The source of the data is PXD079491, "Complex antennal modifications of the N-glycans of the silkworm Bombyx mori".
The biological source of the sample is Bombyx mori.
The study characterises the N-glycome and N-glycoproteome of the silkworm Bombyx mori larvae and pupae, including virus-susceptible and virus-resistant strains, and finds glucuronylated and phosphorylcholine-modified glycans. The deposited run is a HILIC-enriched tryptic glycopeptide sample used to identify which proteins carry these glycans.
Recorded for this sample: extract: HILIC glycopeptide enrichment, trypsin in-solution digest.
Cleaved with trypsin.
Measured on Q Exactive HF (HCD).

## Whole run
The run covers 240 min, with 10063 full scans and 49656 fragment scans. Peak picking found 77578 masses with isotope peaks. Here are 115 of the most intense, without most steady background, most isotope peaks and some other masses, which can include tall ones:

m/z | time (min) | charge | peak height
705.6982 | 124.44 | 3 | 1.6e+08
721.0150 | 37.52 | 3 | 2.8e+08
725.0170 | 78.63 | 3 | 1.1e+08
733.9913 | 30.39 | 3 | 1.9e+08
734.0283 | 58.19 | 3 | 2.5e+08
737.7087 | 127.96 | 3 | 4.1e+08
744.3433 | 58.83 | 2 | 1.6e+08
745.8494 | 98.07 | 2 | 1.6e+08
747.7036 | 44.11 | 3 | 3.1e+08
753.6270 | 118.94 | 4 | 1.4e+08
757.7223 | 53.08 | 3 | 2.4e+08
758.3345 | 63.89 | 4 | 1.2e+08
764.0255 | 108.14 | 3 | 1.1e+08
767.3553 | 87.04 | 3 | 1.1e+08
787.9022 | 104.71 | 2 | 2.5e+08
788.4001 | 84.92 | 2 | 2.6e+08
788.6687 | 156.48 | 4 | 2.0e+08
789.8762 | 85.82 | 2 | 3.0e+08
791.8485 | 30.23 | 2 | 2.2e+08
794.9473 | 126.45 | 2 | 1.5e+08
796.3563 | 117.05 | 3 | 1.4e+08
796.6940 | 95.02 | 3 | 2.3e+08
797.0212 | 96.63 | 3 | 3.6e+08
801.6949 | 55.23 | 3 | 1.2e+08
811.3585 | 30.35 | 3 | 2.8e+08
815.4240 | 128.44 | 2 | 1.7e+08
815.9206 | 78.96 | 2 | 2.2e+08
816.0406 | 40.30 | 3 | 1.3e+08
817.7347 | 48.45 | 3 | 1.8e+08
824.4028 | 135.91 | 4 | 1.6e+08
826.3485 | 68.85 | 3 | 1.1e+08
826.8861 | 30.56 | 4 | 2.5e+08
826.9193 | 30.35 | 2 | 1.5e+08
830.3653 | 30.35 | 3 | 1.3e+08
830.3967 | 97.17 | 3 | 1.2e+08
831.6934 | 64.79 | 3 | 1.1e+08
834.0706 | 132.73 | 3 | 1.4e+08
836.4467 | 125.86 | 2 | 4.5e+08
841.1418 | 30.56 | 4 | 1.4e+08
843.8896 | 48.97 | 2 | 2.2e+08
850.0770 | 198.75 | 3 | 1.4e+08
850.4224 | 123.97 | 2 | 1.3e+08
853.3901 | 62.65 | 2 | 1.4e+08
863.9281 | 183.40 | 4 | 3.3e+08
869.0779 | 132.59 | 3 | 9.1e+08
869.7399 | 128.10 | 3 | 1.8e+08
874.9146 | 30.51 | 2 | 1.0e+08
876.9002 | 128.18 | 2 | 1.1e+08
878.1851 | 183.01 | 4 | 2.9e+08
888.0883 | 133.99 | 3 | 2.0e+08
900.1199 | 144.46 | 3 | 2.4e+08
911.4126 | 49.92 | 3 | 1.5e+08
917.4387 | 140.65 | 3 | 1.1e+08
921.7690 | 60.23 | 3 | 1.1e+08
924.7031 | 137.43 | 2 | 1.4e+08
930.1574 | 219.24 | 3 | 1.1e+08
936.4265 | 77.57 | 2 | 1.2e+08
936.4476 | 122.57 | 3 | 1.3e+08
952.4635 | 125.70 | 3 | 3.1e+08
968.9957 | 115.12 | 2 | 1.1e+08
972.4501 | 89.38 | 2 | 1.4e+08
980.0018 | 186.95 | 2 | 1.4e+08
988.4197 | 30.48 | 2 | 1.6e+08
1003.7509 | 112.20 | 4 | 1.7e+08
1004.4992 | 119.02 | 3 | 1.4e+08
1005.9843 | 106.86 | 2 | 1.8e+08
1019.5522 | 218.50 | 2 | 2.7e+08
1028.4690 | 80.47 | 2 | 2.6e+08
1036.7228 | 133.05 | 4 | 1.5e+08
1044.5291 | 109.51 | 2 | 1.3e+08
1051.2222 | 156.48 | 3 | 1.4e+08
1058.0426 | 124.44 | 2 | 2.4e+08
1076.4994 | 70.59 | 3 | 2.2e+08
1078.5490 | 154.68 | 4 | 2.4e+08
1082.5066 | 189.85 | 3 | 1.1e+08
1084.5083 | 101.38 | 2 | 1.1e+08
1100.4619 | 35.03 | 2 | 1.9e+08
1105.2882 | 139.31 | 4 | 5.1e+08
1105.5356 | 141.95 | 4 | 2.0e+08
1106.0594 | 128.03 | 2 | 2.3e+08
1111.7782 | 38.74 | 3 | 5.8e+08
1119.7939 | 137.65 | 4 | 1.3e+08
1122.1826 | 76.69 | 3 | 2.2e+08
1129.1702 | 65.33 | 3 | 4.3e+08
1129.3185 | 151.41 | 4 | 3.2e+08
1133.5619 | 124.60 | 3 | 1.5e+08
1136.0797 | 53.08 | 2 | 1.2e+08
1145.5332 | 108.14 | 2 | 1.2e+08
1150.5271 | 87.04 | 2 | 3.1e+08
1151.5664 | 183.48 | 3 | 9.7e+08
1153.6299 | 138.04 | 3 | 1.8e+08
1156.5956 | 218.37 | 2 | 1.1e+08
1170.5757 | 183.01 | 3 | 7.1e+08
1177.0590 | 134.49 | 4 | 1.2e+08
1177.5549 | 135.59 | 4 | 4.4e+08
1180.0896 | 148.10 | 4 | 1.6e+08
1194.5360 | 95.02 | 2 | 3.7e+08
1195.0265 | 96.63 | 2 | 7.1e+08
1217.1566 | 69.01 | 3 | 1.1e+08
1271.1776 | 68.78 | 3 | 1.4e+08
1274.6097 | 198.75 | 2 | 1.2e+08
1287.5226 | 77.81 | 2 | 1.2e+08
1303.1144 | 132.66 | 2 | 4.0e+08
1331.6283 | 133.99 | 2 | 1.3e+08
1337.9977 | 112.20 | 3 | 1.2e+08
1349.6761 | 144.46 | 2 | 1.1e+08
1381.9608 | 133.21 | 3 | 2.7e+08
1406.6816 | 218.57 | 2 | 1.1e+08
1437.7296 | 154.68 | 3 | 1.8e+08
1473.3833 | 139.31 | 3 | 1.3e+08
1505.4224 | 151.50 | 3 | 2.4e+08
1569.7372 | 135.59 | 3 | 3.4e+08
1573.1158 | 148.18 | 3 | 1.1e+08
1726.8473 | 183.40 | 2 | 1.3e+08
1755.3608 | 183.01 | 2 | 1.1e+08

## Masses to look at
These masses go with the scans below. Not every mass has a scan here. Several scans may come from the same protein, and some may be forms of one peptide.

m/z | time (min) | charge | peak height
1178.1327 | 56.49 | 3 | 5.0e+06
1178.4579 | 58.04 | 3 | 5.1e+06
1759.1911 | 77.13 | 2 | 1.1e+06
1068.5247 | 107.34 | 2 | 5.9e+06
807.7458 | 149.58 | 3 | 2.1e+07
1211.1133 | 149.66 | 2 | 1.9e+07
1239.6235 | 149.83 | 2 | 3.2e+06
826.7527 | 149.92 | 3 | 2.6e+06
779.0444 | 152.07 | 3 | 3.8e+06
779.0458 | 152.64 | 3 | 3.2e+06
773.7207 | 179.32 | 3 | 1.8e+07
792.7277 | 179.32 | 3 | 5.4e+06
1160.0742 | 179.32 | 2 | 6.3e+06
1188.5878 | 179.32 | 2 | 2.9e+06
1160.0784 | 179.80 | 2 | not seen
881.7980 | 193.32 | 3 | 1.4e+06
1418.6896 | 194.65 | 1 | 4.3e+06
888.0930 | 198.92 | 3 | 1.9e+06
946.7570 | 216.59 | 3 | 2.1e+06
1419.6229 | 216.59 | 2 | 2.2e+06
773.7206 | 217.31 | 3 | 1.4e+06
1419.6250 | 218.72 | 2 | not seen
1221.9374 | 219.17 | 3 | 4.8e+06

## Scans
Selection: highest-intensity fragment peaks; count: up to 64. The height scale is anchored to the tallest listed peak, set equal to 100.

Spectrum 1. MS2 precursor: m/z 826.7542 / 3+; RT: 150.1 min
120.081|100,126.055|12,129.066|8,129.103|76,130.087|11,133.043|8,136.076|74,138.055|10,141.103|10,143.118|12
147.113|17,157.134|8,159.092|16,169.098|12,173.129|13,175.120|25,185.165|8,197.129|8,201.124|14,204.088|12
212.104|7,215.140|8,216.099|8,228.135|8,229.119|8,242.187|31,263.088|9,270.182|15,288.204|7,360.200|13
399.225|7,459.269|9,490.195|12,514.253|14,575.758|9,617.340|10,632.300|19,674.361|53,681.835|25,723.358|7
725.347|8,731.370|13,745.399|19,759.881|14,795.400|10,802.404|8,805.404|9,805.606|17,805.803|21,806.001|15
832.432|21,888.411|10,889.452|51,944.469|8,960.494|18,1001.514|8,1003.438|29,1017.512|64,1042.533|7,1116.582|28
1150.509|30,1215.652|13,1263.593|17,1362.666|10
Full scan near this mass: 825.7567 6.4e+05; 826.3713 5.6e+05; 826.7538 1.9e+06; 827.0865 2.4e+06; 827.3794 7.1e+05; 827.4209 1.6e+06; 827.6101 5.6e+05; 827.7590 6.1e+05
Hits: no confident match

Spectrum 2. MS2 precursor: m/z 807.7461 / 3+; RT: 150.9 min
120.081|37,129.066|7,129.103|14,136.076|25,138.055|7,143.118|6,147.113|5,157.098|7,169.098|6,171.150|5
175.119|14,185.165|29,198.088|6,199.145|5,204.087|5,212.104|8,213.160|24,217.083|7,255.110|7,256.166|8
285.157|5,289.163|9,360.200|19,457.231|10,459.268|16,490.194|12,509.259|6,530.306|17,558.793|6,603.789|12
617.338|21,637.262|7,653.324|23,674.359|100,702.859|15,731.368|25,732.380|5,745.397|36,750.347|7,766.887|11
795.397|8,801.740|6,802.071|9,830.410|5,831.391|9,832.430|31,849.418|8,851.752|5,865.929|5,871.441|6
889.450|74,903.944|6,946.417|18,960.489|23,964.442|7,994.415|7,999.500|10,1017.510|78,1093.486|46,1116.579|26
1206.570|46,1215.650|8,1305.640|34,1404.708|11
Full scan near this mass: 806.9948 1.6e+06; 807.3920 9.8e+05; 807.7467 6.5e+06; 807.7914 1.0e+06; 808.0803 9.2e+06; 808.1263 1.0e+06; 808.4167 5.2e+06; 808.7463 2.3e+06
Hits:
  VLEDPNYDFIVVGAGSAGSAVANR 0.99
Protein: GMCbeta2 (101741674, I6YR69)
Annotated peaks: 120.081 = immonium F | 129.066 = int(GA) | 129.103 = int(VG-CO) | 136.076 = immonium Y | 157.098 = int(VG) | 171.150 = int(VV-CO) | 175.119 = y1 | 185.165 = a2 | 199.145 = int(VV) | 212.104 = int(PN) | 213.160 = b2 | 256.166 = int(VVG) | 285.157 = int(VAN) | 289.163 = y2 | 360.200 = y3 | 457.231 = b4 | 459.268 = y4 | 490.194 = int(DPNY) | 509.259 = y12²⁺ | 530.306 = y5 | 558.793 = y13²⁺ | 617.338 = y6 | 637.262 = int(PNYDF) | 674.359 = y7 | 745.397 = y8 | 750.347 = int(PNYDFI) | 801.740 = parent-H2O³⁺ | 802.071 = parent-NH3³⁺ | 831.391 = b7 | 832.430 = y9 | 871.441 = y10-H2O | 889.450 = y10 | 946.417 = b8 | 960.489 = y11 | 999.500 = y12-H2O | 1017.510 = y12 | 1093.486 = b9 | 1116.579 = y13 | 1206.570 = b10 | 1215.650 = y14 | 1305.640 = b11 | 1404.708 = b12

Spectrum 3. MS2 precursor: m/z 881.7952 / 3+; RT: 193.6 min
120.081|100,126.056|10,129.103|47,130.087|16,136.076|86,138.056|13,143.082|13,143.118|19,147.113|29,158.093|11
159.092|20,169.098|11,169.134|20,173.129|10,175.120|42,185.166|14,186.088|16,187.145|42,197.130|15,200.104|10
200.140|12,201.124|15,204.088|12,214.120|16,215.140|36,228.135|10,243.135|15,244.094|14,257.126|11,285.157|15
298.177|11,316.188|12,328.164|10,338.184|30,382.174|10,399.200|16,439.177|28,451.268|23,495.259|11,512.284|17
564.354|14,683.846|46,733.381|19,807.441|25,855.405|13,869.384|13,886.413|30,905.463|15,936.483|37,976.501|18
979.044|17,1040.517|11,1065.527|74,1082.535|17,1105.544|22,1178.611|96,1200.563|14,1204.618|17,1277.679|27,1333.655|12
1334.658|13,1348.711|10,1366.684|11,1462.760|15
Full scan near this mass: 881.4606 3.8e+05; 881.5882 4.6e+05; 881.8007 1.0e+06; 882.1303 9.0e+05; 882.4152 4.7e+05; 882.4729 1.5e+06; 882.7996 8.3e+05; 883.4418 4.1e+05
Hits:
  AAANALMDQPVVNAVIEENEIIYR 0.99
Protein: Dihydrolipoyllysine-residue succinyltransferase component of 2-oxoglutarate dehydrogenase complex, mitochondrial (A0A8R2R8L7)
Annotated peaks: 136.076 = immonium Y | 143.082 = b2 | 158.093 = y1-NH3 | 169.134 = int(PV-CO) | 175.120 = y1 | 186.088 = int(AN) | 197.130 = int(PV) | 214.120 = b3 | 215.140 = int(IE-CO) | 243.135 = int(IE) | 244.094 = int(DQ) | 257.126 = int(AAN) | 285.157 = int(VNA) | 328.164 = b4 | 338.184 = y2 | 382.174 = b5-NH3 | 399.200 = b5 | 451.268 = y3 | 495.259 = b6-NH3 | 512.284 = b6 | 564.354 = y4 | 807.441 = y6 | 869.384 = b9-NH3 | 886.413 = b9 | 936.483 = y7 | 1065.527 = y8 | 1082.535 = b11 | 1178.611 = y9 | 1277.679 = y10 | 1348.711 = y11 | 1366.684 = b14 | 1462.760 = y12

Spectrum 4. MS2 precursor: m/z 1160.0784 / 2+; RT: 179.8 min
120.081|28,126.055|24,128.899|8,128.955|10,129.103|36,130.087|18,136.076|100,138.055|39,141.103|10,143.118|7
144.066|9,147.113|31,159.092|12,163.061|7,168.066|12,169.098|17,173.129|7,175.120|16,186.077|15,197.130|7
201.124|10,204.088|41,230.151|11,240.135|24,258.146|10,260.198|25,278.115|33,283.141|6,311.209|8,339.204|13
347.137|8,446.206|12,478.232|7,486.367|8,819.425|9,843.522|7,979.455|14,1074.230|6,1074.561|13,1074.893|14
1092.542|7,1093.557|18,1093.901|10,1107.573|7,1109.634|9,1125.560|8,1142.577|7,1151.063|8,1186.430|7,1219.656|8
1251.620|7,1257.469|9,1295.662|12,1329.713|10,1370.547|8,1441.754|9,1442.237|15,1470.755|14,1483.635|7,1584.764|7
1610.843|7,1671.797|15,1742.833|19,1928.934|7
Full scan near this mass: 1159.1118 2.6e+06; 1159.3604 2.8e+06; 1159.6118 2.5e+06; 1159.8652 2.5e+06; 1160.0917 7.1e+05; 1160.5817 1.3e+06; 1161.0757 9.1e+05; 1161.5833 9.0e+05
Hits:
  GGYLSVASDDNMHEIEDLIIK 0.99
Protein: GMCbeta2 (101741674, I6YR69)
Annotated peaks: 129.103 = y1-H2O | 130.087 = y1-NH3 | 136.076 = immonium Y | 147.113 = y1 | 240.135 = int(SVA-H2O) | 258.146 = int(SVA) | 260.198 = y2 | 278.115 = b3 | 478.232 = b5 | 486.367 = y4 | 843.522 = y7 | 1109.634 = y9 | 1151.063 = parent-H2O²⁺ | 1584.764 = y13 | 1671.797 = y14 | 1742.833 = y15 | 1928.934 = y17

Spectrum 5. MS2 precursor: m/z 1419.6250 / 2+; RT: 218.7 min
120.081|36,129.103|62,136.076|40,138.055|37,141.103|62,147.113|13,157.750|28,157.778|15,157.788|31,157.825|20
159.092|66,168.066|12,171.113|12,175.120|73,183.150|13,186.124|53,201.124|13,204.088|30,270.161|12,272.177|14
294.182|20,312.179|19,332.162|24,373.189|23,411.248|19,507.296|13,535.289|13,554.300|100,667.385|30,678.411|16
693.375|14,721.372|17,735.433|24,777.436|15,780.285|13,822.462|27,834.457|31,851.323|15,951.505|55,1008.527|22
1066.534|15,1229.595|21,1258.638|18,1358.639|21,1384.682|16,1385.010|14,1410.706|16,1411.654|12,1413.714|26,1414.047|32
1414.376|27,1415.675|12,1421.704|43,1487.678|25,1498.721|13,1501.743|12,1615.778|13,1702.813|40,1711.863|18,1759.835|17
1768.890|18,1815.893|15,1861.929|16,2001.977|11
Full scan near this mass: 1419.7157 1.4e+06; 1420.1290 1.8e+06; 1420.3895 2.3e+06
Hits:
  ADYDEWAADGNEGWSFEEVLPYFK 0.90
Protein: GMCbeta2 (101741674, I6YR69)
Annotated peaks: 120.081 = immonium F | 129.103 = y1-H2O | 136.076 = immonium Y | 147.113 = y1 | 159.092 = immonium W | 294.182 = y2 | 554.300 = y4 | 667.385 = y5 | 780.285 = b6 | 851.323 = b7 | 1258.638 = y10 | 1501.743 = y12

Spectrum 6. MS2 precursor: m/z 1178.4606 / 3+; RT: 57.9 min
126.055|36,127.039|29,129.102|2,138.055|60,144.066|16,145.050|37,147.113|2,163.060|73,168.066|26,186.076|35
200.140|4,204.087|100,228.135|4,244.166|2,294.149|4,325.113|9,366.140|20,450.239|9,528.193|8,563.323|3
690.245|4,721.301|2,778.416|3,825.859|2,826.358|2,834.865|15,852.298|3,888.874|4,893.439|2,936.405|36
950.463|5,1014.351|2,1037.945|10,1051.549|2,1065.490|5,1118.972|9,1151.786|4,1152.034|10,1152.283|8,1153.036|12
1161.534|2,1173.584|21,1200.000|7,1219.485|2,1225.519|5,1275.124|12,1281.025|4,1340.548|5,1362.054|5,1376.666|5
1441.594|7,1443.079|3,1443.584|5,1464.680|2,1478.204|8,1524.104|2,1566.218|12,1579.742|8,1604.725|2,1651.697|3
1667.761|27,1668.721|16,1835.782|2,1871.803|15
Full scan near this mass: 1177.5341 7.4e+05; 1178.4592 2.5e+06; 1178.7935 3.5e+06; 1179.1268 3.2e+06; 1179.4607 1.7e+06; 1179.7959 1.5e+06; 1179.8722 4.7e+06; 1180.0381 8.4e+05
Hits: no confident match

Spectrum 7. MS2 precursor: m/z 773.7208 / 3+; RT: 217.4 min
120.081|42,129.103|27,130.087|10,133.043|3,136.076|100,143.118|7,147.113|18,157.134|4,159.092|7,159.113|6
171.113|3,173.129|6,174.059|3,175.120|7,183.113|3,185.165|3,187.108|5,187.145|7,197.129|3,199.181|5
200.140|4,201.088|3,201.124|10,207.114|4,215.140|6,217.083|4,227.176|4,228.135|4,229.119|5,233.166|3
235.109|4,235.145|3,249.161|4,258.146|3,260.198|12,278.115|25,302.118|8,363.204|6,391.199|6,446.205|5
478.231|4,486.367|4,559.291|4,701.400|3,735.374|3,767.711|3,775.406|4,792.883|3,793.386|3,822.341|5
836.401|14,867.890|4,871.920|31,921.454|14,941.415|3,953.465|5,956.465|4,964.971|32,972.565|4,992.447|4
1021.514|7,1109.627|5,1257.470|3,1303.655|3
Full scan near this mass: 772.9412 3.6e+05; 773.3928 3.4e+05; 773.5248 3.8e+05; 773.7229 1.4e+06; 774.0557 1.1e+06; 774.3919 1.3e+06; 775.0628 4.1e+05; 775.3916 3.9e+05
Same neutral mass as scan 4, in a different charge state, but 38 min later. The peaks in common include that scan's b3, b5, y1, y2, y4 and y9.
Hits:
  GGYLSVASDDNMHEIEDLIIK 0.99
Protein: GMCbeta2 (101741674, I6YR69)
Annotated peaks: 129.103 = y1-H2O | 130.087 = y1-NH3 | 136.076 = immonium Y | 143.118 = int(VA-CO) | 147.113 = y1 | 159.113 = int(SV-CO) | 171.113 = int(VA) | 173.129 = int(LS-CO) | 183.113 = int(LS-H2O) | 187.108 = int(SV) | 187.145 = y3²⁺ | 199.181 = int(LI-CO) | 201.124 = int(LS) | 227.176 = int(LI) | 229.119 = int(DL) | 258.146 = int(SVA) | 260.198 = y2 | 278.115 = b3 | 363.204 = a4 | 391.199 = b4 | 478.231 = b5 | 486.367 = y4 | 559.291 = b6-H2O | 735.374 = b8 | 767.711 = parent-H2O³⁺ | 792.883 = y13²⁺ | 793.386 = y13²⁺ isotope | 836.401 = y14²⁺ | 871.920 = y15²⁺ | 921.454 = y16²⁺ | 956.465 = y17-NH3²⁺ | 964.971 = y17²⁺ | 972.565 = y8 | 1021.514 = y18²⁺ | 1109.627 = y9

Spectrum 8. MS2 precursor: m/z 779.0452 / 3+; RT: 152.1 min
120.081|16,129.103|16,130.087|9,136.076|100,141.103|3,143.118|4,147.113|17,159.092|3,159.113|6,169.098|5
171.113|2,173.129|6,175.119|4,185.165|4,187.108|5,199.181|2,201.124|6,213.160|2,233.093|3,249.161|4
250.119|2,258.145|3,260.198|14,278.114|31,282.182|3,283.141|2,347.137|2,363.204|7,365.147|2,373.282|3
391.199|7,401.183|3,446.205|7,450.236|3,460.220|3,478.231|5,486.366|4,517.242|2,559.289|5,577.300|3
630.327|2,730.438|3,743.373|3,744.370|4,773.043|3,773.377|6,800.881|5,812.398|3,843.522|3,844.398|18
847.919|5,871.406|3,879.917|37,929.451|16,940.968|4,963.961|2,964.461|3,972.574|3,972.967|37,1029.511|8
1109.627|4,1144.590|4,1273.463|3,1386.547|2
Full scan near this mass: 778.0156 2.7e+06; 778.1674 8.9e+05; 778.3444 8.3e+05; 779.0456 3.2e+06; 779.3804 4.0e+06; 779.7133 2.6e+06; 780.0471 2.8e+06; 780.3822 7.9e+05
Against scan 4, the neutral mass is about 15.97 Da heavier. Shared peaks include that scan's b3, b5, y1, y2, y4, y7 and y9.
Hits:
  GGYLSVASDDNM(ox)HEIEDLIIK 0.99
Protein: GMCbeta2 (101741674, I6YR69)
Annotated peaks: 129.103 = y1-H2O | 130.087 = y1-NH3 | 136.076 = immonium Y | 143.118 = int(VA-CO) | 147.113 = y1 | 159.113 = int(SV-CO) | 169.098 = int(SV-H2O) | 171.113 = int(VA) | 173.129 = int(LS-CO) | 187.108 = int(SV) | 201.124 = int(LS) | 250.119 = a3 | 258.145 = int(SVA) | 260.198 = y2 | 278.114 = b3 | 363.204 = a4 | 373.282 = y3 | 391.199 = b4 | 450.236 = a5 | 460.220 = b5-H2O | 478.231 = b5 | 486.366 = y4 | 559.289 = b6-H2O | 577.300 = b6 | 630.327 = b7-H2O | 730.438 = y6 | 743.373 = y12²⁺ | 773.043 = parent-H2O³⁺ | 773.377 = parent-NH3³⁺ | 800.881 = y13²⁺ | 812.398 = y14-CH4SO²⁺ | 843.522 = y7 | 844.398 = y14²⁺ | 847.919 = y15-CH4SO²⁺ | 871.406 = y15-NH3²⁺ | 879.917 = y15²⁺ | 929.451 = y16²⁺ | 940.968 = y17-CH4SO²⁺ | 963.961 = y17-H2O²⁺ | 964.461 = y17-NH3²⁺ | 972.967 = y17²⁺ | 1029.511 = y18²⁺ | 1109.627 = y9

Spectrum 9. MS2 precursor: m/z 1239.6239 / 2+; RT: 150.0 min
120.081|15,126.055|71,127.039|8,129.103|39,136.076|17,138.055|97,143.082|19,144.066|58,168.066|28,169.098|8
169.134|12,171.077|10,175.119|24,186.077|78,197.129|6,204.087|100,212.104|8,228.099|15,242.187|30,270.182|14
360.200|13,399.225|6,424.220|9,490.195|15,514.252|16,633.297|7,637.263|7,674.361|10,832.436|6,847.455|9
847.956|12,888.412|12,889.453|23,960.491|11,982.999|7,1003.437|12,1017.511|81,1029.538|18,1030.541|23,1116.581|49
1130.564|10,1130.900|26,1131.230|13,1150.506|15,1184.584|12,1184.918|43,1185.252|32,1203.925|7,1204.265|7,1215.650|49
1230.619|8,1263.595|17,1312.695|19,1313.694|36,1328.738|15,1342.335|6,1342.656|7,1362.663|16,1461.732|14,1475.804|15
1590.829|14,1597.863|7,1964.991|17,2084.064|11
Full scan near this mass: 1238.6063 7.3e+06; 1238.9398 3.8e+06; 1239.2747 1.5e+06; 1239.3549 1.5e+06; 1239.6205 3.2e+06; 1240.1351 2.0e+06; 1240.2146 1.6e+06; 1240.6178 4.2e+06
Compared with scan 2, this peptide measures about 57.02 Da heavier. Recurring here: scan 2's y3, y7, y9, y10, y11, y12, y13 and y14. Moved by the same mass: scan 2's b2 to 270.182, b4 to 514.252, b7 to 888.412, b8 to 1003.437, b9 to 1150.506.
Hits:
  (cam)-VLEDPNYDFIVVGAGSAGSAVANR 0.65
Protein: GMCbeta2 (101741674, I6YR69), if the peptide is right
Annotated peaks: 120.081 = immonium F | 129.103 = a1 | 136.076 = immonium Y | 175.119 = y1 | 242.187 = a2 | 270.182 = b2 | 360.200 = y3 | 399.225 = b3 | 490.195 = int(DPNY) | 514.252 = b4 | 637.263 = int(PNYDF) | 674.361 = y7 | 832.436 = y9 | 888.412 = b7 | 889.453 = y10 | 960.491 = y11 | 982.999 = y20²⁺ | 1003.437 = b8 | 1017.511 = y12 | 1116.581 = y13 | 1150.506 = b9 | 1215.650 = y14 | 1230.619 = parent-H2O²⁺ | 1263.595 = b10 | 1328.738 = y15 | 1362.663 = b11 | 1461.732 = b12 | 1475.804 = y16 | 1590.829 = y17 | 1964.991 = y20

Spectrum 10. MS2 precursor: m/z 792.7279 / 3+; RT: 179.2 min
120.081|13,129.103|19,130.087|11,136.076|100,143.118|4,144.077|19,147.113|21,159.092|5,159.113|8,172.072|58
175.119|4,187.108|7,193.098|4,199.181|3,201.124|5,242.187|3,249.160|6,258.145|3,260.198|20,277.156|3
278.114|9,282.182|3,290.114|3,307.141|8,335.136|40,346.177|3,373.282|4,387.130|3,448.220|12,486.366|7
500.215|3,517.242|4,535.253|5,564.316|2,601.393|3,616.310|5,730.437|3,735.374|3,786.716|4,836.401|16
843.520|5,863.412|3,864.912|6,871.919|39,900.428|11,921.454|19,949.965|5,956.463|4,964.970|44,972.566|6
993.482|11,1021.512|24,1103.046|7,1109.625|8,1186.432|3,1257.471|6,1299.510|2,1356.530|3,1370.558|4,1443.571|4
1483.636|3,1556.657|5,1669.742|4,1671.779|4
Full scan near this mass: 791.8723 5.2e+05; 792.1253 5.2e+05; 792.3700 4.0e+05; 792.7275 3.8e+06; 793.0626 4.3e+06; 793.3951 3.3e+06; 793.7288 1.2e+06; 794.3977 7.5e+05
Relative to scan 4, this peptide measures about 57.02 Da heavier. Recurring here: scan 4's y1, y2, y4, y7 and y9. Shifted by that mass: scan 4's b3 to 335.136, b5 to 535.253.
Hits:
  (cam)-GGYLSVASDDNMHEIEDLIIK 0.75
Protein: GMCbeta2 (101741674, I6YR69), if the peptide is right
Annotated peaks: 129.103 = y1-H2O | 130.087 = y1-NH3 | 136.076 = immonium Y | 144.077 = a2 | 147.113 = y1 | 159.113 = int(SV-CO) | 172.072 = b2 | 187.108 = int(SV) | 201.124 = int(LS) | 242.187 = y2-H2O | 249.160 = int(YL-CO) | 258.145 = int(SVA) | 260.198 = y2 | 277.156 = int(YL) | 307.141 = a3 | 335.136 = b3 | 373.282 = y3 | 448.220 = b4 | 486.366 = y4 | 517.242 = b5-H2O | 535.253 = b5 | 601.393 = y5 | 616.310 = b6-H2O | 730.437 = y6 | 735.374 = y12²⁺ | 786.716 = parent-H2O³⁺ | 836.401 = y14²⁺ | 843.520 = y7 | 863.412 = y15-NH3²⁺ | 871.919 = y15²⁺ | 921.454 = y16²⁺ | 956.463 = y17-NH3²⁺ | 964.970 = y17²⁺ | 972.566 = y8 | 1021.512 = y18²⁺ | 1103.046 = y19²⁺ | 1109.625 = y9

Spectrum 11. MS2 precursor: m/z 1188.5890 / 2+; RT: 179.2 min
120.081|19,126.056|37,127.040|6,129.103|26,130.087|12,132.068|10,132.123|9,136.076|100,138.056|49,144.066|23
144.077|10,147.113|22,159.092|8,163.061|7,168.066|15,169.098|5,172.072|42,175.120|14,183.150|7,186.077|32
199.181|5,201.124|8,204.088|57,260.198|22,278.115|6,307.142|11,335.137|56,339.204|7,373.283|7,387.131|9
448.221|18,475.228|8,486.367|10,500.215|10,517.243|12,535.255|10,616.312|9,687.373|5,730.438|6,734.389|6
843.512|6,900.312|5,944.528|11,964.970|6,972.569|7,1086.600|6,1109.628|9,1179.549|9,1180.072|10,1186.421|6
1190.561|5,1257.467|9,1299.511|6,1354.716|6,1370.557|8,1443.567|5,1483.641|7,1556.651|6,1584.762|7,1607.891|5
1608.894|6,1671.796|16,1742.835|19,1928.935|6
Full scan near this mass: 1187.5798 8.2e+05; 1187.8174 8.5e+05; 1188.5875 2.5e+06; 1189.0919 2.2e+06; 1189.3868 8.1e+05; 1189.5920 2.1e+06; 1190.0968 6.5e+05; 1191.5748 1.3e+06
Compared with scan 4, this peptide measures about 57.02 Da heavier. Recurring here: scan 4's y1, y2, y4, y9, y13, y14, y15 and y17. Shifted by that mass: that scan's b3 to 335.137, b5 to 535.255.
Hits:
  (cam)-GGYLSVASDDNMHEIEDLIIK 0.70
Protein: GMCbeta2 (101741674, I6YR69), if the peptide is right
Annotated peaks: 129.103 = y1-H2O | 130.087 = y1-NH3 | 136.076 = immonium Y | 144.077 = a2 | 147.113 = y1 | 172.072 = b2 | 201.124 = int(LS) | 260.198 = y2 | 307.142 = a3 | 335.137 = b3 | 373.283 = y3 | 448.221 = b4 | 486.367 = y4 | 517.243 = b5-H2O | 535.255 = b5 | 616.312 = b6-H2O | 730.438 = y6 | 964.970 = y17²⁺ | 972.569 = y8 | 1109.628 = y9 | 1180.072 = parent-NH3²⁺ | 1354.716 = y11 | 1584.762 = y13 | 1671.796 = y14 | 1742.835 = y15 | 1928.935 = y17

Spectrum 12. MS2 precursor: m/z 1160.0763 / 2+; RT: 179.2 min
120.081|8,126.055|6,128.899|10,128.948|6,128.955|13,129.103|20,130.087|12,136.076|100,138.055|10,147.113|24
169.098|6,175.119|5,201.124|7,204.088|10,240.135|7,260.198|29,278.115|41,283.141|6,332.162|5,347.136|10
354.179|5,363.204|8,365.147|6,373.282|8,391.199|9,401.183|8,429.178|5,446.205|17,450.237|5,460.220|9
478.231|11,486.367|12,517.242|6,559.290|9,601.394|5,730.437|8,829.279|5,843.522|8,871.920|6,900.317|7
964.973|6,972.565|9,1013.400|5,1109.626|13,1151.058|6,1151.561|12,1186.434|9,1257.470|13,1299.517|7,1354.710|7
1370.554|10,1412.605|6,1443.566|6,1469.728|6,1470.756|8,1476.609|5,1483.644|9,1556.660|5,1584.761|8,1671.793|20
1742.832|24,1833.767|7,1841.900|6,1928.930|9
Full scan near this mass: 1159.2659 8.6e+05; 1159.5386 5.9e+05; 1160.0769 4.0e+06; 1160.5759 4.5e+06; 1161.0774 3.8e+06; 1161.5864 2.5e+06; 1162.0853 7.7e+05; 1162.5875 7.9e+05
The same neutral mass as scan 7, at another charge, but 38 min earlier. The peaks in common include scan 7's b5, y1, y2, y4, y8, y9, y15²⁺ and y17²⁺.
Hits:
  GGYLSVASDDNMHEIEDLIIK 0.99
Protein: GMCbeta2 (101741674, I6YR69)
Annotated peaks: 129.103 = y1-H2O | 130.087 = y1-NH3 | 136.076 = immonium Y | 147.113 = y1 | 201.124 = int(LS) | 260.198 = y2 | 278.115 = b3 | 363.204 = a4 | 373.282 = y3 | 391.199 = b4 | 450.237 = a5 | 460.220 = b5-H2O | 478.231 = b5 | 486.367 = y4 | 559.290 = b6-H2O | 601.394 = y5 | 730.437 = y6 | 843.522 = y7 | 871.920 = y15²⁺ | 964.973 = y17²⁺ | 972.565 = y8 | 1109.626 = y9 | 1151.058 = parent-H2O²⁺ | 1151.561 = parent-NH3²⁺ | 1354.710 = y11 | 1469.728 = y12 | 1476.609 = b14 | 1584.761 = y13 | 1671.793 = y14 | 1742.832 = y15 | 1833.767 = b17 | 1841.900 = y16 | 1928.930 = y17

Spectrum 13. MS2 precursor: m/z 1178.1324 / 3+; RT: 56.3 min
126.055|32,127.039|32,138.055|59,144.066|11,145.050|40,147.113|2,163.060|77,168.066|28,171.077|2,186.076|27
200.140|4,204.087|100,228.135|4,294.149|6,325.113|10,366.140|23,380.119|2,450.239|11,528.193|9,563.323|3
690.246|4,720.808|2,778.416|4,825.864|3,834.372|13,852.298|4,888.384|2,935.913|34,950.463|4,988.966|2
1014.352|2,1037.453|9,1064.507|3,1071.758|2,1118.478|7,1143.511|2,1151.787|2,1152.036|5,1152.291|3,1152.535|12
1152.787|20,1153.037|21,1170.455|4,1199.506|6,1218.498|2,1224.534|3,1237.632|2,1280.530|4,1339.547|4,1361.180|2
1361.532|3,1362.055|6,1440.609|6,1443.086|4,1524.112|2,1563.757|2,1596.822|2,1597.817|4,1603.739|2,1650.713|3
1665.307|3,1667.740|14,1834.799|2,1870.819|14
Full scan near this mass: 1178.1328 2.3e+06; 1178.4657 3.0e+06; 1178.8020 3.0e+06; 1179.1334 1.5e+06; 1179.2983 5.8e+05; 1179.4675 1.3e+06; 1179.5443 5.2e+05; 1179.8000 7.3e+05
Hits:
  N(HexNAc2Hex9)LTDC(cam)NGDSQIGVM(ox)K 0.90
Protein: GMCbeta2 (101741674, I6YR69)
Annotated peaks: 138.055 = oxonium HexNAc fragment | 144.066 = oxonium HexNAc fragment | 147.113 = y1 | 168.066 = oxonium HexNAc-2H2O | 186.076 = oxonium HexNAc-H2O | 200.140 = a2 | 204.087 = oxonium HexNAc | 228.135 = b2 | 294.149 = y2 | 366.140 = oxonium HexHexNAc | 450.239 = y4 | 528.193 = oxonium Hex2HexNAc | 563.323 = y5 | 720.808 = y13²⁺ | 778.416 = y7 | 834.372 = Y0²⁺ | 935.913 = Y1²⁺ | 950.463 = y9 | 1037.453 = Y2²⁺ | 1064.507 = y10 | 1118.478 = Y3²⁺ | 1199.506 = Y4²⁺ | 1218.498 = b11 | 1224.534 = y11 | 1280.530 = Y5²⁺ | 1440.609 = y13 | 1667.740 = Y0 | 1870.819 = Y1

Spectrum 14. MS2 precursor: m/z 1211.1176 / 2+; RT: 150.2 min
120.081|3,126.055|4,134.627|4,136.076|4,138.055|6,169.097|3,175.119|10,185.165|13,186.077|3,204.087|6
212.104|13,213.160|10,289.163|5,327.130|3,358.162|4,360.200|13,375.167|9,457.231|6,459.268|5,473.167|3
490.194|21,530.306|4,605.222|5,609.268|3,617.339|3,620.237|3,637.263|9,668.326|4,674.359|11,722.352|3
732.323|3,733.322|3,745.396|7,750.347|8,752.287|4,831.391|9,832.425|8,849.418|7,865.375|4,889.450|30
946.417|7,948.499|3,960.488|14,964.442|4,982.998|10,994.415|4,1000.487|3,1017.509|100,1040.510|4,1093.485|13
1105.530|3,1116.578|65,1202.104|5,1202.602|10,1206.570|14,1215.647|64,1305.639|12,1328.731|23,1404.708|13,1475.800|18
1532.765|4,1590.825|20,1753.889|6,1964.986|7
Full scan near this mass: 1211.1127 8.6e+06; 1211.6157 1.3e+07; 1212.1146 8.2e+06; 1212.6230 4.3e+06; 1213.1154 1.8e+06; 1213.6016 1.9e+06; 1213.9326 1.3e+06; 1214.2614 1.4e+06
Same neutral mass as scan 2, at another charge. Shared peaks include that scan's y7, y8, y9, y10, y11, y12, y13 and y14.
Hits:
  VLEDPNYDFIVVGAGSAGSAVANR 0.99
Protein: GMCbeta2 (101741674, I6YR69)
Annotated peaks: 120.081 = immonium F | 136.076 = immonium Y | 175.119 = y1 | 185.165 = a2 | 212.104 = int(PN) | 213.160 = b2 | 289.163 = y2 | 327.130 = int(DPN) | 358.162 = int(LED) | 360.200 = y3 | 375.167 = int(PNY) | 457.231 = b4 | 459.268 = y4 | 490.194 = int(DPNY) | 530.306 = y5 | 617.339 = y6 | 637.263 = int(PNYDF) | 668.326 = b6 | 674.359 = y7 | 745.396 = y8 | 750.347 = int(PNYDFI) | 831.391 = b7 | 832.425 = y9 | 889.450 = y10 | 946.417 = b8 | 960.488 = y11 | 982.998 = y20²⁺ | 1000.487 = y12-NH3 | 1017.509 = y12 | 1040.510 = y21²⁺ | 1093.485 = b9 | 1116.578 = y13 | 1202.104 = parent-H2O²⁺ | 1202.602 = parent-NH3²⁺ | 1206.570 = b10 | 1215.647 = y14 | 1305.639 = b11 | 1328.731 = y15 | 1404.708 = b12 | 1475.800 = y16 | 1532.765 = b14 | 1590.825 = y17 | 1753.889 = y18 | 1964.986 = y20

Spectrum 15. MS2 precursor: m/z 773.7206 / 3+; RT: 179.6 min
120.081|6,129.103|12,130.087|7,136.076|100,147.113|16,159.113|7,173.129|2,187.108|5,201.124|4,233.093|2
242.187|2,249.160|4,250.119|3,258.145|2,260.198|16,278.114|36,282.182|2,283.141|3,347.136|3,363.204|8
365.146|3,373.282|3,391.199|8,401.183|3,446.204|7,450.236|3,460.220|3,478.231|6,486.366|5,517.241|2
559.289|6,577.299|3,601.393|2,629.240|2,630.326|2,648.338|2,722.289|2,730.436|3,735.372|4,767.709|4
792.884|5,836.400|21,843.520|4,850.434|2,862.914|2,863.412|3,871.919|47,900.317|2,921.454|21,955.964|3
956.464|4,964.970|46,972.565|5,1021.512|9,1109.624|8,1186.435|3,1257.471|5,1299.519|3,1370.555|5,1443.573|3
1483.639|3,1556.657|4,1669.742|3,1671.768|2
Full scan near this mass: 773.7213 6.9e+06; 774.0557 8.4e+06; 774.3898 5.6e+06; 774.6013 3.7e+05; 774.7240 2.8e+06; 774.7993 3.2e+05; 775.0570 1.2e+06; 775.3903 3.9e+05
Same precursor as scan 7, but 38 min earlier. Recurring here: that scan's y8, y9, y13²⁺, y14²⁺, y15²⁺, y16²⁺, y17²⁺ and y18²⁺.
Hits:
  GGYLSVASDDNMHEIEDLIIK 0.99
Protein: GMCbeta2 (101741674, I6YR69)
Annotated peaks: 129.103 = y1-H2O | 130.087 = y1-NH3 | 136.076 = immonium Y | 147.113 = y1 | 159.113 = int(SV-CO) | 173.129 = int(LS-CO) | 187.108 = int(SV) | 201.124 = int(LS) | 242.187 = y2-H2O | 250.119 = a3 | 258.145 = int(SVA) | 260.198 = y2 | 278.114 = b3 | 363.204 = a4 | 373.282 = y3 | 391.199 = b4 | 450.236 = a5 | 460.220 = b5-H2O | 478.231 = b5 | 486.366 = y4 | 559.289 = b6-H2O | 577.299 = b6 | 601.393 = y5 | 630.326 = b7-H2O | 648.338 = b7 | 730.436 = y6 | 735.372 = b8 | 767.709 = parent-H2O³⁺ | 792.884 = y13²⁺ | 836.400 = y14²⁺ | 843.520 = y7 | 862.914 = y15-H2O²⁺ | 863.412 = y15-NH3²⁺ | 871.919 = y15²⁺ | 921.454 = y16²⁺ | 955.964 = y17-H2O²⁺ | 956.464 = y17-NH3²⁺ | 964.970 = y17²⁺ | 972.565 = y8 | 1021.512 = y18²⁺ | 1109.624 = y9

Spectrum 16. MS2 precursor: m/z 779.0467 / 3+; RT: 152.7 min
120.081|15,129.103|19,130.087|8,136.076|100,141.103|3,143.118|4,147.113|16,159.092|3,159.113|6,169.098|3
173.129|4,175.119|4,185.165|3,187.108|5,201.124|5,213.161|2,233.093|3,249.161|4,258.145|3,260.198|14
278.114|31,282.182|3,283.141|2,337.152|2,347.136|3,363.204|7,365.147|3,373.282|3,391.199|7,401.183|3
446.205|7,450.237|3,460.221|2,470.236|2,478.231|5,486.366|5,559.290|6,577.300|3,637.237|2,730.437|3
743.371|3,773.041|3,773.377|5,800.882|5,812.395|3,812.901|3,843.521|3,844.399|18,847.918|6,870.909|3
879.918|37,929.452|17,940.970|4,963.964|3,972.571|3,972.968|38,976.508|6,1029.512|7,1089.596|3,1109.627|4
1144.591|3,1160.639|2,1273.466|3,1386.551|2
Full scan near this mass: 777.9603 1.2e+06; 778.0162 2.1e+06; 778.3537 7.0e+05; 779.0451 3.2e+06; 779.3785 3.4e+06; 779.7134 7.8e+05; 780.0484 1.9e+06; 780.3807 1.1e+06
The same precursor as scan 8. The peaks in common include scan 8's y9, y12²⁺, y13²⁺, y14²⁺, y15²⁺, y16²⁺, y17²⁺ and y18²⁺.
Hits:
  GGYLSVASDDNM(ox)HEIEDLIIK 0.99
Protein: GMCbeta2 (101741674, I6YR69)
Annotated peaks: 129.103 = y1-H2O | 130.087 = y1-NH3 | 136.076 = immonium Y | 147.113 = y1 | 159.113 = int(SV-CO) | 169.098 = int(SV-H2O) | 173.129 = int(LS-CO) | 187.108 = int(SV) | 201.124 = int(LS) | 258.145 = int(SVA) | 260.198 = y2 | 278.114 = b3 | 363.204 = a4 | 373.282 = y3 | 391.199 = b4 | 450.237 = a5 | 460.221 = b5-H2O | 478.231 = b5 | 486.366 = y4 | 559.290 = b6-H2O | 577.300 = b6 | 730.437 = y6 | 743.371 = y12²⁺ | 773.041 = parent-H2O³⁺ | 773.377 = parent-NH3³⁺ | 800.882 = y13²⁺ | 812.395 = y14-CH4SO²⁺ | 812.901 = y14-CH4SO²⁺ isotope | 843.521 = y7 | 844.399 = y14²⁺ | 847.918 = y15-CH4SO²⁺ | 870.909 = y15-H2O²⁺ | 879.918 = y15²⁺ | 929.452 = y16²⁺ | 940.970 = y17-CH4SO²⁺ | 963.964 = y17-H2O²⁺ | 972.571 = y8 | 972.968 = y17²⁺ | 1029.512 = y18²⁺ | 1109.627 = y9

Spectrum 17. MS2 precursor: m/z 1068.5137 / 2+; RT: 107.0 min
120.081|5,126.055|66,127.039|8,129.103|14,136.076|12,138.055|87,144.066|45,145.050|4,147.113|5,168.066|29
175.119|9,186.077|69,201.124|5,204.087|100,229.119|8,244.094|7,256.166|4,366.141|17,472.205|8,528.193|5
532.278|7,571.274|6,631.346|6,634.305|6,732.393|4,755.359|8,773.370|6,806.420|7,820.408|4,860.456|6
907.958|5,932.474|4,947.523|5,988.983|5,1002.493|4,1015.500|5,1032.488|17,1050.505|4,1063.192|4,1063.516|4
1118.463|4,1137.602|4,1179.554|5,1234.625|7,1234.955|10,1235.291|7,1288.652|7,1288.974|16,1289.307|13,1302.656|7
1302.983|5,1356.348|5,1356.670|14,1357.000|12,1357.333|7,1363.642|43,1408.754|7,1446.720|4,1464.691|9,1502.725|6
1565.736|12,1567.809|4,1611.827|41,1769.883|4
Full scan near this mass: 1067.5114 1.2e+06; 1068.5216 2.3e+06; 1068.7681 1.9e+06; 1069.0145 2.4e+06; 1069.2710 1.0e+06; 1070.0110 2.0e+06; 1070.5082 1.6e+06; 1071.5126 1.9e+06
Hits:
  VEQDVTTPSFPDSVSEGDVK 0.99
Protein: Dihydrolipoyllysine-residue succinyltransferase component of 2-oxoglutarate dehydrogenase complex, mitochondrial (A0A8R2R8L7)
Annotated peaks: 120.081 = immonium F | 129.103 = y1-H2O | 147.113 = y1 | 201.124 = a2 | 229.119 = b2 | 472.205 = b4 | 571.274 = b5 | 634.305 = y6 | 755.359 = b7-H2O | 773.370 = b7 | 820.408 = y8 | 1032.488 = y10 | 1179.554 = y11 | 1363.642 = y13 | 1464.691 = y14 | 1565.736 = y15

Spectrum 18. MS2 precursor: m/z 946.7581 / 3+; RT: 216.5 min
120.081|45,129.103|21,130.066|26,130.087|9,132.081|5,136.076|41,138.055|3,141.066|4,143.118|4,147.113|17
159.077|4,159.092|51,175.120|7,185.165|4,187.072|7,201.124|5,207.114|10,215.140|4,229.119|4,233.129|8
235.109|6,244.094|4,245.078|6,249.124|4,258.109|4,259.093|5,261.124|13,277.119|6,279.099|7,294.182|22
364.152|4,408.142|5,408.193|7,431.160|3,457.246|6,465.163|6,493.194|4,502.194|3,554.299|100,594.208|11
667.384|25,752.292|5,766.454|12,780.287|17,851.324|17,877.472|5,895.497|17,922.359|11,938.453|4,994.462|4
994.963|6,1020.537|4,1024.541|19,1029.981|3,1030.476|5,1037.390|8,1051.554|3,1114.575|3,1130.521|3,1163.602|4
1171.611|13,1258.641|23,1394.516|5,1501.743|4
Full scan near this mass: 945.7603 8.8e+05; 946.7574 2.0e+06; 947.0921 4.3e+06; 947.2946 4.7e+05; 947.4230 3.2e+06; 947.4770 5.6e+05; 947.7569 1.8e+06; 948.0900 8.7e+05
The same neutral mass as scan 5, at another charge, but 2 min earlier. Recurring here: that scan's b6, b7, y1, y2, y4, y5, y10 and y12.
Hits:
  ADYDEWAADGNEGWSFEEVLPYFK 0.99
Protein: GMCbeta2 (101741674, I6YR69)
Annotated peaks: 120.081 = immonium F | 129.103 = y1-H2O | 130.087 = y1-NH3 | 136.076 = immonium Y | 147.113 = y1 | 159.077 = a2 | 159.092 = immonium W | 187.072 = b2 | 201.124 = int(EV-CO) | 207.114 = int(SF-CO) | 229.119 = int(EV) | 233.129 = int(PY-CO) | 235.109 = int(SF) | 244.094 = int(NE) | 245.078 = int(DE) | 249.124 = int(FE-CO) | 258.109 = int(AAD) | 259.093 = int(EE) | 261.124 = int(PY) | 277.119 = int(FE) | 279.099 = int(DY) | 294.182 = y2 | 364.152 = int(SFE) | 408.142 = int(YDE) | 408.193 = int(PYF) | 431.160 = int(DEW) | 457.246 = y3 | 465.163 = b4 | 493.194 = int(SFEE) | 502.194 = int(DEWA) | 554.299 = y4 | 594.208 = b5 | 667.384 = y5 | 752.292 = a6 | 766.454 = y6 | 780.287 = b6 | 851.324 = b7 | 895.497 = y7 | 922.359 = b8 | 994.462 = y17²⁺ | 994.963 = y17²⁺ isotope | 1024.541 = y8 | 1029.981 = y18²⁺ | 1030.476 = y18²⁺ isotope | 1037.390 = b9 | 1171.611 = y9 | 1258.641 = y10 | 1394.516 = b13 | 1501.743 = y12

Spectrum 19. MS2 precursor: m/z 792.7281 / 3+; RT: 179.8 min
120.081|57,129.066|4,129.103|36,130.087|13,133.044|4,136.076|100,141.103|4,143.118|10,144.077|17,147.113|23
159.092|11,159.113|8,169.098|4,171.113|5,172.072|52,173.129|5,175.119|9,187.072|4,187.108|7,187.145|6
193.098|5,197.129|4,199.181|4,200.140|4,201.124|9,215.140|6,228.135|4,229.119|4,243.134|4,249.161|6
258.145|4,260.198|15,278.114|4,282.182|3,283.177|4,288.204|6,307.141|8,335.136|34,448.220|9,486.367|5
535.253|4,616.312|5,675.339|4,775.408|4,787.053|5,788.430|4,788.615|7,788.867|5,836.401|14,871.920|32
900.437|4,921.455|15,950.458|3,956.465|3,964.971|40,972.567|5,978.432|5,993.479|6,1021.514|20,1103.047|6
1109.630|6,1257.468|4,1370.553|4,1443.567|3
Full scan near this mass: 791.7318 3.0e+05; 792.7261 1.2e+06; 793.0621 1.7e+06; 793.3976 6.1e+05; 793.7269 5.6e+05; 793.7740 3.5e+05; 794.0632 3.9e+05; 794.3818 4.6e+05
Compared with scan 4, this peptide measures about 57.02 Da heavier. Shared peaks include that scan's y1, y2, y4 and y9. Shifted by that mass: that scan's b3 to 335.136, b5 to 535.253.
Hits:
  (cam)-GGYLSVASDDNMHEIEDLIIK 0.70
Protein: GMCbeta2 (101741674, I6YR69), if the peptide is right
Annotated peaks: 129.103 = y1-H2O | 130.087 = y1-NH3 | 136.076 = immonium Y | 143.118 = int(VA-CO) | 144.077 = a2 | 147.113 = y1 | 159.113 = int(SV-CO) | 169.098 = int(SV-H2O) | 171.113 = int(VA) | 172.072 = b2 | 173.129 = int(LS-CO) | 187.108 = int(SV) | 187.145 = y3²⁺ | 201.124 = int(LS) | 215.140 = int(EI-CO) | 229.119 = int(DL) | 243.134 = int(EI) | 258.145 = int(SVA) | 260.198 = y2 | 307.141 = a3 | 335.136 = b3 | 448.220 = b4 | 486.367 = y4 | 535.253 = b5 | 616.312 = b6-H2O | 787.053 = parent-NH3³⁺ | 836.401 = y14²⁺ | 871.920 = y15²⁺ | 921.455 = y16²⁺ | 956.465 = y17-NH3²⁺ | 964.971 = y17²⁺ | 972.567 = y8 | 1021.514 = y18²⁺ | 1103.047 = y19²⁺ | 1109.630 = y9

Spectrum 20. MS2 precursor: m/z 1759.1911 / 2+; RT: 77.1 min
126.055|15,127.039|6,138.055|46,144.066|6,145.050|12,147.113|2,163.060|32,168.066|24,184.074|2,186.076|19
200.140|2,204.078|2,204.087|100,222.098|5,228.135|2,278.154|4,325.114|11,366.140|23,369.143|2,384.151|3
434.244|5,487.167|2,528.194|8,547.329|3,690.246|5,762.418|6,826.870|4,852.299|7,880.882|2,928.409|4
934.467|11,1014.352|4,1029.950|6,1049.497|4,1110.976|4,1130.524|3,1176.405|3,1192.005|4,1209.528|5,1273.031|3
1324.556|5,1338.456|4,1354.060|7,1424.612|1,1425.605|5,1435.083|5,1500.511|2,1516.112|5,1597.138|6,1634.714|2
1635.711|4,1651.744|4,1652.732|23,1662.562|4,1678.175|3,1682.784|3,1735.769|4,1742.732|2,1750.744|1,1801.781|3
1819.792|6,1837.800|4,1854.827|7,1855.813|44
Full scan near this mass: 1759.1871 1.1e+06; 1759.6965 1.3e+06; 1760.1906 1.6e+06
Hits:
  N(HexNAc2Hex9)LTDC(cam)NGDSQIGVMK isolated at M+1 0.90
Protein: GMCbeta2 (101741674, I6YR69)
Annotated peaks: 138.055 = oxonium HexNAc fragment | 144.066 = oxonium HexNAc fragment | 147.113 = y1 | 168.066 = oxonium HexNAc-2H2O | 186.076 = oxonium HexNAc-H2O | 200.140 = a2 | 204.087 = oxonium HexNAc | 228.135 = b2 | 278.154 = y2 | 366.140 = oxonium HexHexNAc | 434.244 = y4 | 528.194 = oxonium Hex2HexNAc | 547.329 = y5 | 762.418 = y7 | 934.467 = y9 | 1424.612 = y13 | 1425.605 = y13 isotope | 1651.744 = Y0 | 1854.827 = Y1

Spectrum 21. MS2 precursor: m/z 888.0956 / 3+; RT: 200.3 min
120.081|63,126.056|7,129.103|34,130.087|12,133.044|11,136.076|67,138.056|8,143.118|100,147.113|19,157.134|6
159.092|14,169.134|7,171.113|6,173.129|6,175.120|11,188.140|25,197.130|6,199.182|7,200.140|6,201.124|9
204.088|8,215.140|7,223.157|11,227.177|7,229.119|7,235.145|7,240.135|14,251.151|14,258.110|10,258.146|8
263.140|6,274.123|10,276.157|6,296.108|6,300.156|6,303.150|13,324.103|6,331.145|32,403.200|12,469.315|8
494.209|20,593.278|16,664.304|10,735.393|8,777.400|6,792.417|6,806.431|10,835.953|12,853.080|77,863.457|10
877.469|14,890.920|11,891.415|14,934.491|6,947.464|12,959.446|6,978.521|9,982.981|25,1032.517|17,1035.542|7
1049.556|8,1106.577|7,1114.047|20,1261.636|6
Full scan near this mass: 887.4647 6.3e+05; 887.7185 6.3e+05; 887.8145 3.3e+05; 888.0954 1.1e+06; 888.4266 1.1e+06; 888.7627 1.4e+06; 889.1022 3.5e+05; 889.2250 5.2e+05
Hits: none found

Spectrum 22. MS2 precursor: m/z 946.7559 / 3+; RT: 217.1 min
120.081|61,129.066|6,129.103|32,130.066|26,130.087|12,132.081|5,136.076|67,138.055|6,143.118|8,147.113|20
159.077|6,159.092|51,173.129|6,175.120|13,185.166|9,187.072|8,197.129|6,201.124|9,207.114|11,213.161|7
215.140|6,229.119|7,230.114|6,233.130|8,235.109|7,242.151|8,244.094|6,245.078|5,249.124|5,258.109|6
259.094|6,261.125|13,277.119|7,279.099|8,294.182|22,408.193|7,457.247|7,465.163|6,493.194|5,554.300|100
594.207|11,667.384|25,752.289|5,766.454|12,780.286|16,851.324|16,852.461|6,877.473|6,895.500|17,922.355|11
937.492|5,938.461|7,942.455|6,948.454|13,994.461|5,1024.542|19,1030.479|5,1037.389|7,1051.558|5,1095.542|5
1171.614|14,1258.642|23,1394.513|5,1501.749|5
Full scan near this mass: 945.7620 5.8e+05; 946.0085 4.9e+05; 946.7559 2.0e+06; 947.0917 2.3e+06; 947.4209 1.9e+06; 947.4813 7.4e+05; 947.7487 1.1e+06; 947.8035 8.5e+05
The same precursor as scan 18. Recurring here: scan 18's y5, y6, y7, y8, y9, y10, y12 and y17²⁺.
Hits:
  ADYDEWAADGNEGWSFEEVLPYFK 0.99
Protein: GMCbeta2 (101741674, I6YR69)
Annotated peaks: 120.081 = immonium F | 129.103 = y1-H2O | 130.087 = y1-NH3 | 136.076 = immonium Y | 147.113 = y1 | 159.077 = a2 | 159.092 = immonium W | 185.166 = int(VL-CO) | 187.072 = b2 | 201.124 = int(EV-CO) | 207.114 = int(SF-CO) | 213.161 = int(VL) | 229.119 = int(EV) | 233.130 = int(PY-CO) | 235.109 = int(SF) | 244.094 = int(NE) | 245.078 = int(DE) | 249.124 = int(FE-CO) | 258.109 = int(AAD) | 259.094 = int(EE) | 261.125 = int(PY) | 277.119 = int(FE) | 279.099 = int(DY) | 294.182 = y2 | 408.193 = int(PYF) | 457.247 = y3 | 465.163 = b4 | 493.194 = int(SFEE) | 554.300 = y4 | 594.207 = b5 | 667.384 = y5 | 752.289 = a6 | 766.454 = y6 | 780.286 = b6 | 851.324 = b7 | 895.500 = y7 | 922.355 = b8 | 994.461 = y17²⁺ | 1024.542 = y8 | 1037.389 = b9 | 1171.614 = y9 | 1258.642 = y10 | 1394.513 = b13 | 1501.749 = y12

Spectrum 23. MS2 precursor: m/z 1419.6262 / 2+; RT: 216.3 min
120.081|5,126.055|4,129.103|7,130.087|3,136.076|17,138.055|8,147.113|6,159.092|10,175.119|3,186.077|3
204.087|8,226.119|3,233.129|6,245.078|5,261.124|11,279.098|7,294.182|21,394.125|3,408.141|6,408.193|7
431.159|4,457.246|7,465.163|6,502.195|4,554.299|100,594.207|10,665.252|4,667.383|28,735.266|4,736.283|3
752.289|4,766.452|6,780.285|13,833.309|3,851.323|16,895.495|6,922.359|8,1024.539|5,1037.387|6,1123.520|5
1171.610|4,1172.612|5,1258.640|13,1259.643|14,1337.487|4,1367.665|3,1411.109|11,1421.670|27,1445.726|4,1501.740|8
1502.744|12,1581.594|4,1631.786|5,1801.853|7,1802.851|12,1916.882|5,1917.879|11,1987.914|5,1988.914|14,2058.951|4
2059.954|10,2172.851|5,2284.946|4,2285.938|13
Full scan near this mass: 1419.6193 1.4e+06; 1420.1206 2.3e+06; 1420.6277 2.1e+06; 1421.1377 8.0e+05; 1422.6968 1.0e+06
The same precursor as scan 5, but 2 min earlier. The peaks in common include that scan's b6, b7, y1, y2, y4, y5, y10 and y12.
Hits:
  ADYDEWAADGNEGWSFEEVLPYFK 0.99
Protein: GMCbeta2 (101741674, I6YR69)
Annotated peaks: 120.081 = immonium F | 129.103 = y1-H2O | 130.087 = y1-NH3 | 136.076 = immonium Y | 147.113 = y1 | 159.092 = immonium W | 233.129 = int(PY-CO) | 245.078 = int(DE) | 261.124 = int(PY) | 279.098 = int(DY) | 294.182 = y2 | 394.125 = int(DYD) | 408.141 = int(YDE) | 408.193 = int(PYF) | 431.159 = int(DEW) | 457.246 = y3 | 465.163 = b4 | 502.195 = int(DEWA) | 554.299 = y4 | 594.207 = b5 | 667.383 = y5 | 752.289 = a6 | 766.452 = y6 | 780.285 = b6 | 833.309 = b7-H2O | 851.323 = b7 | 895.495 = y7 | 922.359 = b8 | 1024.539 = y8 | 1037.387 = b9 | 1171.610 = y9 | 1172.612 = y9 isotope | 1258.640 = y10 | 1259.643 = y10 isotope | 1337.487 = b12 | 1411.109 = parent-NH3²⁺ | 1501.740 = y12 | 1502.744 = y12 isotope | 1801.853 = y15 | 1802.851 = y15 isotope | 1916.882 = y16 | 1987.914 = y17 | 2058.951 = y18 | 2059.954 = y18 isotope | 2284.946 = b20

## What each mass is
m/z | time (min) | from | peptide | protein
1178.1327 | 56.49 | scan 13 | N(HexNAc2Hex9)LTDC(cam)NGDSQIGVM(ox)K | GMCbeta2 (I6YR69)
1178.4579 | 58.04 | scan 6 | no label | -
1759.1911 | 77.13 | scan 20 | N(HexNAc2Hex9)LTDC(cam)NGDSQIGVMK isolated at M+1 | GMCbeta2 (I6YR69)
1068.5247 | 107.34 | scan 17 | VEQDVTTPSFPDSVSEGDVK | Dihydrolipoyllysine-residue succinyltransferase component of 2-oxoglutarate dehydrogenase complex, mitochondrial (A0A8R2R8L7)
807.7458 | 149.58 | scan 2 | VLEDPNYDFIVVGAGSAGSAVANR | GMCbeta2 (I6YR69)
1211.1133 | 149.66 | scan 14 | VLEDPNYDFIVVGAGSAGSAVANR | GMCbeta2 (I6YR69)
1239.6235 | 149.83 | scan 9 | (cam)-VLEDPNYDFIVVGAGSAGSAVANR (uncertain) | GMCbeta2 (I6YR69), if the peptide is right
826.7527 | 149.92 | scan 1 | no label | -
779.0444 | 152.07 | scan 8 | GGYLSVASDDNM(ox)HEIEDLIIK | GMCbeta2 (I6YR69)
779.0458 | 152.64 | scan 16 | GGYLSVASDDNM(ox)HEIEDLIIK | GMCbeta2 (I6YR69)
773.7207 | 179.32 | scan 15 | GGYLSVASDDNMHEIEDLIIK | GMCbeta2 (I6YR69)
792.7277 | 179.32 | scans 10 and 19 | (cam)-GGYLSVASDDNMHEIEDLIIK (uncertain) | GMCbeta2 (I6YR69), if the peptide is right
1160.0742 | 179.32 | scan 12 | GGYLSVASDDNMHEIEDLIIK | GMCbeta2 (I6YR69)
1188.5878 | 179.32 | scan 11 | (cam)-GGYLSVASDDNMHEIEDLIIK (uncertain) | GMCbeta2 (I6YR69), if the peptide is right
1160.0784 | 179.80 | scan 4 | GGYLSVASDDNMHEIEDLIIK | GMCbeta2 (I6YR69)
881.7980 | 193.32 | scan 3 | AAANALMDQPVVNAVIEENEIIYR | Dihydrolipoyllysine-residue succinyltransferase component of 2-oxoglutarate dehydrogenase complex, mitochondrial (A0A8R2R8L7)
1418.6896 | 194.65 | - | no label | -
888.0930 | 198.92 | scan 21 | no label | -
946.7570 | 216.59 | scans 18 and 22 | ADYDEWAADGNEGWSFEEVLPYFK | GMCbeta2 (I6YR69)
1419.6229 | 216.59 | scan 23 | ADYDEWAADGNEGWSFEEVLPYFK | GMCbeta2 (I6YR69)
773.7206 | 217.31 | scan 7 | GGYLSVASDDNMHEIEDLIIK | GMCbeta2 (I6YR69)
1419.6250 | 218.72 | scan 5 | ADYDEWAADGNEGWSFEEVLPYFK | GMCbeta2 (I6YR69)
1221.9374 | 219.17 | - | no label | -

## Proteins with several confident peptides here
- Scans 2, 4, 5, 7, 8, 12, 13, 14, 15, 16, 18, 20, 22 and 23: 4 peptides of GMCbeta2 (101741674, I6YR69). These scans cover residues 52-75, 157-180, 200-220 and 229-243 of its 624 residues. Scans 9, 10, 11 and 19 may belong here too.
- Scans 3 and 17: 2 peptides of Dihydrolipoyllysine-residue succinyltransferase component of 2-oxoglutarate dehydrogenase complex, mitochondrial (A0A8R2R8L7). These scans cover residues 63-82 and 301-324 of its 465 residues.